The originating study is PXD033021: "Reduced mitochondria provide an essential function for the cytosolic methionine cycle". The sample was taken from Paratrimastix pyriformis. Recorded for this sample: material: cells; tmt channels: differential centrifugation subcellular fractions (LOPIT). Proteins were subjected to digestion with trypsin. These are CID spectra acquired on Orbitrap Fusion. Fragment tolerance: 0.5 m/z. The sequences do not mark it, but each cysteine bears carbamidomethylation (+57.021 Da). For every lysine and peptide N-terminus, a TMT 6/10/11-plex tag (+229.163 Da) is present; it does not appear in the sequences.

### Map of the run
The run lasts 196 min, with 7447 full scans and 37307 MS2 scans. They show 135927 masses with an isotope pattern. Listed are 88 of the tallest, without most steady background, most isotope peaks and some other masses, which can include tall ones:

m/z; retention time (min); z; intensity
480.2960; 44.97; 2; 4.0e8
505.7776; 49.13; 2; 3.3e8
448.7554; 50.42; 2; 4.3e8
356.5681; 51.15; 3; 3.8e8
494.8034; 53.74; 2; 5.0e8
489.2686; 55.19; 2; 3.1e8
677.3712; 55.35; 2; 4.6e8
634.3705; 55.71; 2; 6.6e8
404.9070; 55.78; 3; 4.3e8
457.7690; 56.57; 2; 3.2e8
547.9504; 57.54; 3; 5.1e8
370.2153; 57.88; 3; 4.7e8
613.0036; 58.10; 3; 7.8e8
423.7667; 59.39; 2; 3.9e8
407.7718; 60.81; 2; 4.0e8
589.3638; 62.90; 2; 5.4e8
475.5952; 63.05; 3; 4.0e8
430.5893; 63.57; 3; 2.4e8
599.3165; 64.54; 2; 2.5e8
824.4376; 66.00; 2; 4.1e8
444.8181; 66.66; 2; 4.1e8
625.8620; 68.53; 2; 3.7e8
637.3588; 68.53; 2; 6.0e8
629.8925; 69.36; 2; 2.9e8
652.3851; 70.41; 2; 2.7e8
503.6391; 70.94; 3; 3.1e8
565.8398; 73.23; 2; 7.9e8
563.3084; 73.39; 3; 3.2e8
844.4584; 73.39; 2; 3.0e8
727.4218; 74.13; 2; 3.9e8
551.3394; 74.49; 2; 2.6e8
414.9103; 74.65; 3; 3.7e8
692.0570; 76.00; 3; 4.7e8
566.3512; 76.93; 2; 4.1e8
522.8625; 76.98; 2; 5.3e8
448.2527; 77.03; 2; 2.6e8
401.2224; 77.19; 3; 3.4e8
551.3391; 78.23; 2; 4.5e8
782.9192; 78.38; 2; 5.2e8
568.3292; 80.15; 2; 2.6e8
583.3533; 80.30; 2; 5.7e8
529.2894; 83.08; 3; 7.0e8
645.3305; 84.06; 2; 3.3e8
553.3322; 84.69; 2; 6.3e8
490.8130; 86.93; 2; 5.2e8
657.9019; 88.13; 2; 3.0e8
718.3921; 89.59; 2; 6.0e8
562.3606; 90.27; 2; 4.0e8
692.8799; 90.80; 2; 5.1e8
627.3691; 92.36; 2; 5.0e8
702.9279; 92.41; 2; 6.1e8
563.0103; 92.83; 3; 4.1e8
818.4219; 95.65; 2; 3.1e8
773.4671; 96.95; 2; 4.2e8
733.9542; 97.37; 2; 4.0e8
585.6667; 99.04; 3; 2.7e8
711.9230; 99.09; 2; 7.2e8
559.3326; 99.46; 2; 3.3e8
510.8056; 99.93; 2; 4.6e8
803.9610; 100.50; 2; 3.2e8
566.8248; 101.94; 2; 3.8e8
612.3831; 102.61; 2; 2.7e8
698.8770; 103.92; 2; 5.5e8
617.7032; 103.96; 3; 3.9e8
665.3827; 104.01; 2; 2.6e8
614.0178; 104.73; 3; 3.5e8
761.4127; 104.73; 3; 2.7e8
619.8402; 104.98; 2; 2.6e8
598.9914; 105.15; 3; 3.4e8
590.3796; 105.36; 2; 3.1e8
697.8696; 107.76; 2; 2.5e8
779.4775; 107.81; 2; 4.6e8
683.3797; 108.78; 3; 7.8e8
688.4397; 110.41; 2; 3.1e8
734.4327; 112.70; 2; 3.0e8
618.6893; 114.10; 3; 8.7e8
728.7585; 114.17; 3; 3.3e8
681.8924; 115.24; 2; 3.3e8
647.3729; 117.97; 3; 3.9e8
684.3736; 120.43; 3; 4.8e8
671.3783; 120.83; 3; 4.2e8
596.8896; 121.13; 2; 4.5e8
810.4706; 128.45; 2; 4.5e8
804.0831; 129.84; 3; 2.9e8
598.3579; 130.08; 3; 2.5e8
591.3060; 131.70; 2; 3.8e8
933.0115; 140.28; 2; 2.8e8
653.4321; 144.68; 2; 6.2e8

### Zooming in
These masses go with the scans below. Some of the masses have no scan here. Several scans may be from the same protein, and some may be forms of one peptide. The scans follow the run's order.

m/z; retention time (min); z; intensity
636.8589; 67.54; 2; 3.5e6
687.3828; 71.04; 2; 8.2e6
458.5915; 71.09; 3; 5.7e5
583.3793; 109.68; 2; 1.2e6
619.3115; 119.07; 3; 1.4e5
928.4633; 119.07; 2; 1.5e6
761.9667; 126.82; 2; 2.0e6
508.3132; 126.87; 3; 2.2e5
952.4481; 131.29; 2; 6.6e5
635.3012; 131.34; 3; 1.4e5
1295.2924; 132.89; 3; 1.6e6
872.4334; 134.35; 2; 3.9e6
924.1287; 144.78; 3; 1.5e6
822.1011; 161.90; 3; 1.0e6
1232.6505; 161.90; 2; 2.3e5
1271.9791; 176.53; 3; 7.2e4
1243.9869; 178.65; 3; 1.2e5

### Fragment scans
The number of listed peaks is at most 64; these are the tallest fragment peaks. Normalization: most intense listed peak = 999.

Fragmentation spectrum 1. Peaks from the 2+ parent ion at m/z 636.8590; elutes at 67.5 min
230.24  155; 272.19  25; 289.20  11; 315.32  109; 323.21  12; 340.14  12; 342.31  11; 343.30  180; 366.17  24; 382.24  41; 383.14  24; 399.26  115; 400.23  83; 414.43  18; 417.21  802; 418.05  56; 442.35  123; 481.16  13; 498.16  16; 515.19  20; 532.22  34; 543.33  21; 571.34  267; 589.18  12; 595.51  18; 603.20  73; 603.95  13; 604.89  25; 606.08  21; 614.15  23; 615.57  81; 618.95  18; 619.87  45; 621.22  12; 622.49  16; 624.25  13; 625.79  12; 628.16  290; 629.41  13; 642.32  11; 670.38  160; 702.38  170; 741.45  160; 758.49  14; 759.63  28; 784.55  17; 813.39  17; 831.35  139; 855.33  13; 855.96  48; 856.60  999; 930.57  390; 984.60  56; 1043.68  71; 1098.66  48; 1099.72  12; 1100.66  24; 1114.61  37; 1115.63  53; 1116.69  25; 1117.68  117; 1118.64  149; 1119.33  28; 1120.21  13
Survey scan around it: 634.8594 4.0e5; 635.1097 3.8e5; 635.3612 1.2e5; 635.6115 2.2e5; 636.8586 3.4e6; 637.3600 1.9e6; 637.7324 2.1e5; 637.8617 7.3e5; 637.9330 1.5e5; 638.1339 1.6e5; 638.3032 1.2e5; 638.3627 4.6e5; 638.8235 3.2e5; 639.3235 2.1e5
Labelled peaks:
mz,ion
289.20,y2 +NR
417.21,y3 +Q
532.22,y4 +D
603.20,y5 +A
702.38,y6 +V
831.35,y7 +E
930.57,y8 +V
343.30,b1 +I
442.35,b2 +V
571.34,b3 +E
670.38,b4 +V
741.45,b5 +A
856.60,b6 +D
984.60,b7 +Q
1098.66,b8 +N
272.19,y2-17
399.26,y3-18
515.19,y4-17
315.32,a1
543.33,a3
628.16,precursor-18^2+
418.05,y3 13C
1099.72,b8 13C
Peptide: IVEVADQNR [99%]
From: 60 ribosomal protein L14 (PAPYR_418, A0ABQ8UZG2)

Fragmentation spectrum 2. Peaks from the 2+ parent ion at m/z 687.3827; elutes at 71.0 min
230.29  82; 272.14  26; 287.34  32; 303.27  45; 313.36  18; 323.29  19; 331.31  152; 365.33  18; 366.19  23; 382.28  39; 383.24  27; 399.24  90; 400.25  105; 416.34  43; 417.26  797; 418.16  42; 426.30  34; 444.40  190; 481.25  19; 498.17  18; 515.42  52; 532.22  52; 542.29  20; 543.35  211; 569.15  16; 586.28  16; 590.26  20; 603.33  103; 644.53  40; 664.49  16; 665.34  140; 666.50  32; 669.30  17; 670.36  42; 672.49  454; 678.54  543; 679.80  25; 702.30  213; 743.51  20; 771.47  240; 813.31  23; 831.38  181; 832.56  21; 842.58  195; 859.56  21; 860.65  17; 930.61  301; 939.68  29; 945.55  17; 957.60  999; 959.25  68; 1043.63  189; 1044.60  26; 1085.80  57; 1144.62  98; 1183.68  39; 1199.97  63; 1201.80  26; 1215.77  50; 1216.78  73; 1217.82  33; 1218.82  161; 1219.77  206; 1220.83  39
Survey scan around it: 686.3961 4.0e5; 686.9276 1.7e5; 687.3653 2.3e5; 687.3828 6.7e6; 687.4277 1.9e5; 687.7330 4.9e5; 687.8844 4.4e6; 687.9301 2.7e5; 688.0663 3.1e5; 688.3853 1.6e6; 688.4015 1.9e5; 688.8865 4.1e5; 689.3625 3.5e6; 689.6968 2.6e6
Compared with scan 1, this peptide measures about 101.05 Da heavier. Recurring here: that scan's y3, y4, y5, y6, y7 and y8. Shifted by that mass: that scan's b1 to 444.40 (b2 here), b2 to 543.35 (b3 here), b3 to 672.49 (b4 here), b4 to 771.47 (b5 here), b5 to 842.58 (b6 here).
Labelled peaks:
mz,ion
417.26,y3 +QNR
532.22,y4 +D
603.33,y5 +A
702.30,y6 +V
831.38,y7 +E
930.61,y8 +V
1043.63,y9 +I
331.31,b1 +T
444.40,b2 +I
543.35,b3 +V
672.49,b4 +E
771.47,b5 +V
842.58,b6 +A
957.60,b7 +D
1085.80,b8 +Q
272.14,y2-17
399.24,y3-18
400.25,y3-17
426.30,b2-18
939.68,b7-18
303.27,a1
515.42,a3
644.53,a4
678.54,precursor-18^2+
418.16,y3 13C
832.56,y7 13C
1044.60,y9 13C
Peptide: TIVEVADQNR [99%]
From: 60 ribosomal protein L14 (PAPYR_418, A0ABQ8UZG2)

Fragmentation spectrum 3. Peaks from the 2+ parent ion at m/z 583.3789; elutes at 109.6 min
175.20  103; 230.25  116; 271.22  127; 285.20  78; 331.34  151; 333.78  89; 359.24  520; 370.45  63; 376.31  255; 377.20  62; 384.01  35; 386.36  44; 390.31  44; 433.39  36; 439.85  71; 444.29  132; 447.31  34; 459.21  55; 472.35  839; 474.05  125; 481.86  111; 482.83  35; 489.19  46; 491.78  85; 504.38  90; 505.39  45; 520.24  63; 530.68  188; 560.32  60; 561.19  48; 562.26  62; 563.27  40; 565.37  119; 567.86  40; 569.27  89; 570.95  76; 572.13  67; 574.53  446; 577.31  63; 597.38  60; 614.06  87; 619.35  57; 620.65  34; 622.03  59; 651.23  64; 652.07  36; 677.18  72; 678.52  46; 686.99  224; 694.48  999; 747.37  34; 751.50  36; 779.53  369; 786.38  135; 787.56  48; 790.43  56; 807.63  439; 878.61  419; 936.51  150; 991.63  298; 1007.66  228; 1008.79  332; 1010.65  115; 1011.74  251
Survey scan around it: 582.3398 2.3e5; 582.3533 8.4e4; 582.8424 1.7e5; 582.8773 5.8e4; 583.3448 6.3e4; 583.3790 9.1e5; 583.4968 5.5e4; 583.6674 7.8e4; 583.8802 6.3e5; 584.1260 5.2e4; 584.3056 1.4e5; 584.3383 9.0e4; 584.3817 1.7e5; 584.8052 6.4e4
Labelled peaks:
mz,ion
175.20,y1 +R
597.38,y5
694.48,y6 +P
807.63,y7 +L
359.24,b1 +E
472.35,b2 +L
569.27,b3 +P
779.53,b5 +PL
878.61,b6 +V
991.63,b7 +L
271.22,y2-17
331.34,a1
444.29,a2
751.50,a5
574.53,precursor-18^2+
Peptide: ELPPLVLR [95%]
From: Uncharacterized protein (PAPYR_4331, A0ABQ8US89)

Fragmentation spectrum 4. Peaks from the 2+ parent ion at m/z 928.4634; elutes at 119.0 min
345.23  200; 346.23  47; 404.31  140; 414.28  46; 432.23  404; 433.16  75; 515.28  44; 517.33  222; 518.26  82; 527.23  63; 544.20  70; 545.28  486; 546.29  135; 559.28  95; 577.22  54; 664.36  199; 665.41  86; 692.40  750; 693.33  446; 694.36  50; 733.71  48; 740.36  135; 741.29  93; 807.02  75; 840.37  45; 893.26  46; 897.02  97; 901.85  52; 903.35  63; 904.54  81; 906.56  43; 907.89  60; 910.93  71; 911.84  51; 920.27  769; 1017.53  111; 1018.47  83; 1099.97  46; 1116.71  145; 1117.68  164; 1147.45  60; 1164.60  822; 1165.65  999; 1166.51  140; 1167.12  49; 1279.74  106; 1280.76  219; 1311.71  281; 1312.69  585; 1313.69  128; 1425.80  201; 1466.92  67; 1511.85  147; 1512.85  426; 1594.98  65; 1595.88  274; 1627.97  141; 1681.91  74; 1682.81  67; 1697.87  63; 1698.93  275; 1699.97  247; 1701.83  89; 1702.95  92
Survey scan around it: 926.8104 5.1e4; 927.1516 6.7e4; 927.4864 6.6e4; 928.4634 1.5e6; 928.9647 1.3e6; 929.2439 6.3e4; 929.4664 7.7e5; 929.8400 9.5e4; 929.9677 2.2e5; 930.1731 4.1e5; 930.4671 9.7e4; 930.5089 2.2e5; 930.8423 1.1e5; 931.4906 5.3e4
Labelled peaks:
mz,ion
577.22,y4
740.36,y5 +Y
1164.60,y9
1311.71,y10 +F
1511.85,y12 +SI
345.23,b1 +D
432.23,b2 +S
545.28,b3 +I
692.40,b4 +F
1017.53,b7 +PNN
1116.71,b8 +V
1279.74,b9 +Y
1594.98,b11 +WE
1681.91,b12 +S
559.28,y4-18
414.28,b2-18
527.23,b3-18
404.31,a2
517.33,a3
664.36,a4
433.16,b2 13C
546.29,b3 13C
693.33,b4 13C
1018.47,b7 13C
1682.81,b12 13C
Peptide: DSIFPNNVYWESR [99%]
From: ATPase AAA-type core domain-containing protein (PAPYR_6454, A0ABQ8UF68)

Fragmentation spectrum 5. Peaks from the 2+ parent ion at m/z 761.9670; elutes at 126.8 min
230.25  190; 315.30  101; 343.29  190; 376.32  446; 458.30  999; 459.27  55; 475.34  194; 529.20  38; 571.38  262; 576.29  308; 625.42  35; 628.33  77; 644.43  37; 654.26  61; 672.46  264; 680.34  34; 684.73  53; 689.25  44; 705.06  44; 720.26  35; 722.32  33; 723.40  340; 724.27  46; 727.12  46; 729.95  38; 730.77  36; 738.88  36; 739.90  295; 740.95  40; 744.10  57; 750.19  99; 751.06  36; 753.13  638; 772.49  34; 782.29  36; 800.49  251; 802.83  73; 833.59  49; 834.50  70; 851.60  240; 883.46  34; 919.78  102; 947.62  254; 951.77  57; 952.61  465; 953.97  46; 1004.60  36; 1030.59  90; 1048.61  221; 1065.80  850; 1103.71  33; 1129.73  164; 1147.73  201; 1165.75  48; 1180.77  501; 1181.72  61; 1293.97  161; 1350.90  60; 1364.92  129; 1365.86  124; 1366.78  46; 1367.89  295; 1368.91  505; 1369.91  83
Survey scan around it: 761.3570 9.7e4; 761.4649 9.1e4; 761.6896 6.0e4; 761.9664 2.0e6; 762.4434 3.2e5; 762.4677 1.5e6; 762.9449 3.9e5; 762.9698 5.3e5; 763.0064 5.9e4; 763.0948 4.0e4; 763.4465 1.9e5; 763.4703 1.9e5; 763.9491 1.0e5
Labelled peaks:
mz,ion
376.32,y1 +K
475.34,y2 +V
576.29,y3 +T
723.40,y4 +F
851.60,y5 +Q
952.61,y6 +T
1065.80,y7 +L
1180.77,y8 +N(deam)
343.29,b1 +I
458.30,b2 +N(deam)
571.38,b3 +L
672.46,b4 +T
800.49,b5 +Q
947.62,b6 +F
1048.61,b7 +T
1147.73,b8 +V
833.59,y5-18
834.50,y5-17
1030.59,b7-18
1129.73,b8-18
315.30,a1
644.43,a4
772.49,a5
753.13,precursor-18^2+
459.27,b2 13C
724.27,y4 13C
1181.72,y8 13C
Peptide: IN(deam)LTQFTVK [99%]
From: 60 ribosomal protein L14 (PAPYR_418, A0ABQ8UZG2)

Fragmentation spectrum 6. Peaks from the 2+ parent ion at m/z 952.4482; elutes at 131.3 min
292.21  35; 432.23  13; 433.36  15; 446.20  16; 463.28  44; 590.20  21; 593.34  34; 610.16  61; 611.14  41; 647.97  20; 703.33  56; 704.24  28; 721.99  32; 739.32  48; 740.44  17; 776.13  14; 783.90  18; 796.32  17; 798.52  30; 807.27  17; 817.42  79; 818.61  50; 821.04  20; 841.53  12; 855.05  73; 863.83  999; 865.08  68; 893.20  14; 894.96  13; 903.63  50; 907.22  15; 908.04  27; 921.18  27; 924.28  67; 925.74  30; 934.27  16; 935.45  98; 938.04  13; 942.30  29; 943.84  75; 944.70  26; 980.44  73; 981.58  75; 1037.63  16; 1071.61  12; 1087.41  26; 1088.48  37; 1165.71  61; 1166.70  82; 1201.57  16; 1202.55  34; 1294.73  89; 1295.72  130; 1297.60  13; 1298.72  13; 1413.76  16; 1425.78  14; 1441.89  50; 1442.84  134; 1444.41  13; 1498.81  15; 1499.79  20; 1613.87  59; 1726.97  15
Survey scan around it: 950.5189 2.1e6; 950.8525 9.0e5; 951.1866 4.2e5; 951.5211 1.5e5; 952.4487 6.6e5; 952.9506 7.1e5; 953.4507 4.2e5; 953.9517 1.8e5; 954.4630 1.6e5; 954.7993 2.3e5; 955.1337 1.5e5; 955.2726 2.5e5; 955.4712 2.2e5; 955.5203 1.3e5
Labelled peaks:
mz,ion
292.21,y2 +LC
463.28,y4 +GN
610.16,y5 +F
739.32,y6 +E
924.28,y8 +GQ
1087.41,y9 +Y
590.20,b3 +VCT
703.33,b4 +L
817.42,b5 +N
980.44,b6 +Y
1165.71,b8 +GQ
1294.73,b9 +E
1441.89,b10 +F
593.34,y5-17
704.24,b4 13C
740.44,y6 13C
818.61,b5 13C
Peptide: VCTLNYGQEFGNLC [99%]
From: 60 ribosomal protein L14 (PAPYR_418, A0ABQ8UZG2)

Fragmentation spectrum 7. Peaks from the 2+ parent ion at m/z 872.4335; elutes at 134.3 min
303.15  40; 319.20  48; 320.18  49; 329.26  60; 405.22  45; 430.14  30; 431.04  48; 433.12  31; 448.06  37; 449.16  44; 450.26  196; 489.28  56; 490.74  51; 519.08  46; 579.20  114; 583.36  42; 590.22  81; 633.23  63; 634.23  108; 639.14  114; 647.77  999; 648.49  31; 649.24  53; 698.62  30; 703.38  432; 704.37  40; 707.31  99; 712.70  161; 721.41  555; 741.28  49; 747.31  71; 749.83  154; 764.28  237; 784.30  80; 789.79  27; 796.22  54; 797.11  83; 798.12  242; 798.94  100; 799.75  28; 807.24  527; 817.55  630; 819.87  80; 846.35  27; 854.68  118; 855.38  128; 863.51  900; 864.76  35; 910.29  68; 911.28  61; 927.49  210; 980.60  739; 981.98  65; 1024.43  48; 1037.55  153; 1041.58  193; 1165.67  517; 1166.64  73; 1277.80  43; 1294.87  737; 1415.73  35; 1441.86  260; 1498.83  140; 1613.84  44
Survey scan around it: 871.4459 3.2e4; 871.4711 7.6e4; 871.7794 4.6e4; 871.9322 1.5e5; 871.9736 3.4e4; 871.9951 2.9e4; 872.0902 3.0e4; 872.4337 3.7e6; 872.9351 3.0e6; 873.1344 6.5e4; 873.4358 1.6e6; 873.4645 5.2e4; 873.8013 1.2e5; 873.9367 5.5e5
Compared with scan 6, this peptide measures about 160.03 Da lighter. Recurring here: that scan's b3, b4, b5, b6, b8, b9 and b10. Shifted by that mass: that scan's y4 to 303.15 (y3 here), y5 to 450.26 (y4 here), y6 to 579.20 (y5 here), y8 to 764.28 (y7 here), y9 to 927.49 (y8 here).
Labelled peaks:
mz,ion
303.15,y3 +GNL
450.26,y4 +F
579.20,y5 +E
707.31,y6 +Q
764.28,y7 +G
927.49,y8 +Y
1041.58,y9 +N
1415.73,y12 +CTL
329.26,b1 +V
489.28,b2 +C
590.22,b3 +T
703.38,b4 +L
817.55,b5 +N
980.60,b6 +Y
1037.55,b7 +G
1165.67,b8 +Q
1294.87,b9 +E
1441.86,b10 +F
1498.83,b11 +G
747.31,y7-17
1024.43,y9-17
1277.80,b9-17
863.51,precursor-18^2+
704.37,b4 13C
1166.64,b8 13C
Peptide: VCTLNYGQEFGNL [99%]
From: 60 ribosomal protein L14 (PAPYR_418, A0ABQ8UZG2)

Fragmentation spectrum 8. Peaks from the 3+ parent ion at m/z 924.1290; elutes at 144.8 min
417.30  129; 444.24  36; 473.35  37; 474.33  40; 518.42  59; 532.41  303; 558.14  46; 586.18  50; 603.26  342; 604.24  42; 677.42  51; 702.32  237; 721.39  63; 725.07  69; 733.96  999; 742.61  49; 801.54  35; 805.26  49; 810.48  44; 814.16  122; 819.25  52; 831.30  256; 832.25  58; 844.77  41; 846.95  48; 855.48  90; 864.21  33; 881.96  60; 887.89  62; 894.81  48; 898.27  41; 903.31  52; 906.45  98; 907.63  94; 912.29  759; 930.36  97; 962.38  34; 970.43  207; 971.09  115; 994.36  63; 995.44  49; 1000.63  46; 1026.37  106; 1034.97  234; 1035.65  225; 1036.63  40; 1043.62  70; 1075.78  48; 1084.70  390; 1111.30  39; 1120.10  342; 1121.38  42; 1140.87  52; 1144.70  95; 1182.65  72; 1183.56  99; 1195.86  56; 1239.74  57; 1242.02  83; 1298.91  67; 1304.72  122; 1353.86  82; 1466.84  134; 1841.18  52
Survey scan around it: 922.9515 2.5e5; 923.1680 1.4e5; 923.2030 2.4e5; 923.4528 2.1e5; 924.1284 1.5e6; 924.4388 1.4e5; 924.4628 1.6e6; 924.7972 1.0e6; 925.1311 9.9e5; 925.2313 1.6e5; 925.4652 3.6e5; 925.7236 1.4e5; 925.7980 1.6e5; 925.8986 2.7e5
Compared with scan 2, the neutral mass is about 1396.61 Da heavier. Recurring here: that scan's b2, y3, y4, y5, y6, y7, y8 and y9.
Labelled peaks:
mz,ion
417.30,y3 +QNR
532.41,y4 +D
603.26,y5 +A
702.32,y6 +V
831.30,y7 +E
930.36,y8 +V
1043.62,y9 +I
1144.70,y10 +T
1304.72,y11 +C
444.24,b2 +TL
721.39,b4 +NY
906.45,b6 +GQ
1035.65,b7 +E
1182.65,b8 +F
1239.74,b9 +G
1353.86,b10 +N
1466.84,b11 +L
733.96,b11^2+
814.16,b12^2+ +C
1841.18,b14 +TI
970.43,b15^2+ +V
1034.97,b16^2+ +E
1084.70,b17^2+ +V
1120.10,b18^2+ +A
1242.02,b20^2+ +DQ
1298.91,b21^2+ +N
725.07,b11-18^2+
855.48,b13-18^2+
912.29,b14-18^2+
1026.37,b16-18^2+
1075.78,b17-18^2+
1111.30,b18-18^2+
604.24,y5 13C
832.25,y7 13C
1036.63,b7 13C
Peptide: TLNYGQEFGNLCTIVEVADQNR [99%]
From: 60 ribosomal protein L14 (PAPYR_418, A0ABQ8UZG2)

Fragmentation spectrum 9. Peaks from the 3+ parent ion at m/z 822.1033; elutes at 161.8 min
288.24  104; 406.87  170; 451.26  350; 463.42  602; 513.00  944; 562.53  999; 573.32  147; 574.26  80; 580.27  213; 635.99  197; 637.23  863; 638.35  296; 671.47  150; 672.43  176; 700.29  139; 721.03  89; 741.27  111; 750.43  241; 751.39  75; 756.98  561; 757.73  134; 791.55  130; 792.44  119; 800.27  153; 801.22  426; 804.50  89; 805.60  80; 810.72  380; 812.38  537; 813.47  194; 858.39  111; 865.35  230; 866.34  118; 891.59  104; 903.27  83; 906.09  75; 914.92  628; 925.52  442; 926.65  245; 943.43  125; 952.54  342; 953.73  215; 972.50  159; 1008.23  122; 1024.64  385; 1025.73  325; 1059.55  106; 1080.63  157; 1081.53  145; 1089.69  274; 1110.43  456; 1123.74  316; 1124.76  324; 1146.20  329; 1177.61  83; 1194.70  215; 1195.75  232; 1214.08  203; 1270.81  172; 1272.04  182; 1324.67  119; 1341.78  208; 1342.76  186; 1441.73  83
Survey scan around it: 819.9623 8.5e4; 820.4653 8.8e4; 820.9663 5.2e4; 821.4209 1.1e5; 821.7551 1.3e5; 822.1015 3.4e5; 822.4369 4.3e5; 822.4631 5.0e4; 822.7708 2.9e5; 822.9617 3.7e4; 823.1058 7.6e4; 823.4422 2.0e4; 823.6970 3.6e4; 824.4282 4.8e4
Labelled peaks:
mz,ion
288.24,y2 +LR
451.26,y3 +Y
580.27,y4 +E
637.23,y5 +G
750.43,y6 +I
865.35,y7 +D
952.54,y8 +S
1080.63,y9 +Q
1194.70,y10 +N
1341.78,y11 +F
671.47,y11^2+
721.03,y12^2+ +V
573.32,b3 +DLD
741.27,b5 +PA
812.38,b6 +A
925.52,b7 +I
463.42,b7^2+
1024.64,b8 +V
513.00,b8^2+
1123.74,b9 +V
1270.81,b10 +F
635.99,b10^2+
756.98,b12^2+ +NQ
858.39,b14^2+ +SD
914.92,b15^2+ +I
943.43,b16^2+ +G
1324.67,y11-17
791.55,b13-18^2+
638.35,y5 13C
751.39,y6 13C
813.47,b6 13C
866.34,y7 13C
926.65,b7 13C
953.73,y8 13C
1342.76,y11 13C
Peptide: DLDPAAIVVFNQSDIGEYLR [99%]
From: 60S ribosome subunit biogenesis protein NIP7 homolog (PAPYR_4302, A0ABQ8UL82)

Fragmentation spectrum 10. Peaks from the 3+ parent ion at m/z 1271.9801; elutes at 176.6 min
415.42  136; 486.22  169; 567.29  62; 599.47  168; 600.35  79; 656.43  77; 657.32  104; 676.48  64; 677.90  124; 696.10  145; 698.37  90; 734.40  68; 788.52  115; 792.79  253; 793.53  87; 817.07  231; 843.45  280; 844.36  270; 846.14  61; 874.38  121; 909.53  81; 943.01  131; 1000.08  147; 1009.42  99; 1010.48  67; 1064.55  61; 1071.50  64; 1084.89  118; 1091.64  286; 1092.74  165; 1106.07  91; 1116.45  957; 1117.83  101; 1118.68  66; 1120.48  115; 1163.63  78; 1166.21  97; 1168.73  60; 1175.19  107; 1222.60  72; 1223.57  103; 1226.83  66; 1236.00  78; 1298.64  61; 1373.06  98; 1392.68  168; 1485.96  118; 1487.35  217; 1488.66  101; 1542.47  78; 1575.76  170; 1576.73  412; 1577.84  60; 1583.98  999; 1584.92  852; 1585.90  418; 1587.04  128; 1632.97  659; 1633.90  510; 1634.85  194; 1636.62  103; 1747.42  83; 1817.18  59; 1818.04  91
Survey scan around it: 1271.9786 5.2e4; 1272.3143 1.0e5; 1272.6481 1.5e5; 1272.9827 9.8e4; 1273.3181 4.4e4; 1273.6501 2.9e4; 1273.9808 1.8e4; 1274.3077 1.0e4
Labelled peaks:
mz,ion
1009.42,y9
1223.57,y11 +TL
1575.76,y15
788.52,y15^2+
1632.97,y16 +G
817.07,y16^2+
1817.18,y18 +AI
1116.45,y22^2+
1222.60,y24^2+ +LV
843.45,b6
1583.98,b13
943.01,b16^2+ +PGF
1091.64,b19^2+ +IAI
1120.48,b20^2+ +G
1168.73,b21^2+ +P
486.22,y4-18
1010.48,y9 13C
1584.92,b13 13C
1633.90,y16 13C
Peptide: ACDGPIPGSTWLVPGFIAIGPSPATLSDSSETIDR [90%]
From: Uncharacterized protein (PAPYR_4331, A0ABQ8US89)

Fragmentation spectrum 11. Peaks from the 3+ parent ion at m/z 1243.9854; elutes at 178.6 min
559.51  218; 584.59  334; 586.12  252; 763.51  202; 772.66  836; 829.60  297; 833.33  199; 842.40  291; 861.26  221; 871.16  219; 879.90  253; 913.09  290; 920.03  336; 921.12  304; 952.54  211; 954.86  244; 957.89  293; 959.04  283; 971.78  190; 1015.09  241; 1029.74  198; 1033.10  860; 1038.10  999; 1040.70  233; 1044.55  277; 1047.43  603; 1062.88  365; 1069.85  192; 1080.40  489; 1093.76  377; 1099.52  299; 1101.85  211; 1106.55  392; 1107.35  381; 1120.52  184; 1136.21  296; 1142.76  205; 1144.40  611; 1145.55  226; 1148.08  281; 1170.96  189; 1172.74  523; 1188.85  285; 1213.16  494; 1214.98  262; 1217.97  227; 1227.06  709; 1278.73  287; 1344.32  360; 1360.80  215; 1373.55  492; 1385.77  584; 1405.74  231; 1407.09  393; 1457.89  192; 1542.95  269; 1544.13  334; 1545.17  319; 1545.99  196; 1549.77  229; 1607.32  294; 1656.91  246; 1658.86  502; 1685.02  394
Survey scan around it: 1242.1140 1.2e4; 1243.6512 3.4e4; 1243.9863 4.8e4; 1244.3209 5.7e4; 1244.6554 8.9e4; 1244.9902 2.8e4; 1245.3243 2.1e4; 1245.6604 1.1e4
Labelled peaks:
mz,ion
559.51,y5
1542.95,y14
584.59,b4
1044.55,b8
871.16,b16^2+
952.54,b17^2+ +Y
1142.76,b21^2+
1405.74,b26^2+
Peptide: LAGLPFESPADEGLGGYGILPNSVILSCLPASER picked at isotope +1 [55%]
From: Protein kinase domain-containing protein (PAPYR_4610, A0ABQ8UP85), if the peptide is right

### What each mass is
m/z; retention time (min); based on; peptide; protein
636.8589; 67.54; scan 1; IVEVADQNR; 60 ribosomal protein L14 (A0ABQ8UZG2)
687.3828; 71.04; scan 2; TIVEVADQNR; 60 ribosomal protein L14 (A0ABQ8UZG2)
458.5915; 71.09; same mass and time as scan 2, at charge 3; TIVEVADQNR; 60 ribosomal protein L14 (A0ABQ8UZG2)
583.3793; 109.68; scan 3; ELPPLVLR; Uncharacterized protein (A0ABQ8US89)
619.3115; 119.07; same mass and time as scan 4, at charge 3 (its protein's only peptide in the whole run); DSIFPNNVYWESR; ATPase AAA-type core domain-containing protein (A0ABQ8UF68) (rests on one peptide)
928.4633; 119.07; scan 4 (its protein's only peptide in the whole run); DSIFPNNVYWESR; ATPase AAA-type core domain-containing protein (A0ABQ8UF68) (rests on one peptide)
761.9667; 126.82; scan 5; IN(deam)LTQFTVK; 60 ribosomal protein L14 (A0ABQ8UZG2)
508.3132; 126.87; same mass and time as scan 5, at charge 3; IN(deam)LTQFTVK; 60 ribosomal protein L14 (A0ABQ8UZG2)
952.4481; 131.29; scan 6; VCTLNYGQEFGNLC; 60 ribosomal protein L14 (A0ABQ8UZG2)
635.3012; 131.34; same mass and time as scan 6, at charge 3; VCTLNYGQEFGNLC; 60 ribosomal protein L14 (A0ABQ8UZG2)
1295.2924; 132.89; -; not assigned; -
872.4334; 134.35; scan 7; VCTLNYGQEFGNL; 60 ribosomal protein L14 (A0ABQ8UZG2)
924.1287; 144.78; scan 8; TLNYGQEFGNLCTIVEVADQNR; 60 ribosomal protein L14 (A0ABQ8UZG2)
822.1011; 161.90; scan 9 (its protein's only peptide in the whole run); DLDPAAIVVFNQSDIGEYLR; 60S ribosome subunit biogenesis protein NIP7 homolog (A0ABQ8UL82) (rests on one peptide)
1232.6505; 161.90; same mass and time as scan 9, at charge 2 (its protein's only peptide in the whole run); DLDPAAIVVFNQSDIGEYLR; 60S ribosome subunit biogenesis protein NIP7 homolog (A0ABQ8UL82) (rests on one peptide)
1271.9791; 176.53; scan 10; ACDGPIPGSTWLVPGFIAIGPSPATLSDSSETIDR; Uncharacterized protein (A0ABQ8US89)
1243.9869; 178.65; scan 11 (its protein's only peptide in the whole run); LAGLPFESPADEGLGGYGILPNSVILSCLPASER picked at isotope +1 (uncertain); Protein kinase domain-containing protein (A0ABQ8UP85), if the peptide is right (rests on one peptide)

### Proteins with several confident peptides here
- Scans 1, 2, 5, 6, 7 and 8: 6 peptides of 60 ribosomal protein L14 (PAPYR_418, A0ABQ8UZG2). These scans cover residues 12-35 and 53-61 of its 123 residues.
- Scans 3 and 10: 2 peptides of Uncharacterized protein (PAPYR_4331, A0ABQ8US89). These scans cover residues 7-14 and 23-57 of its 405 residues.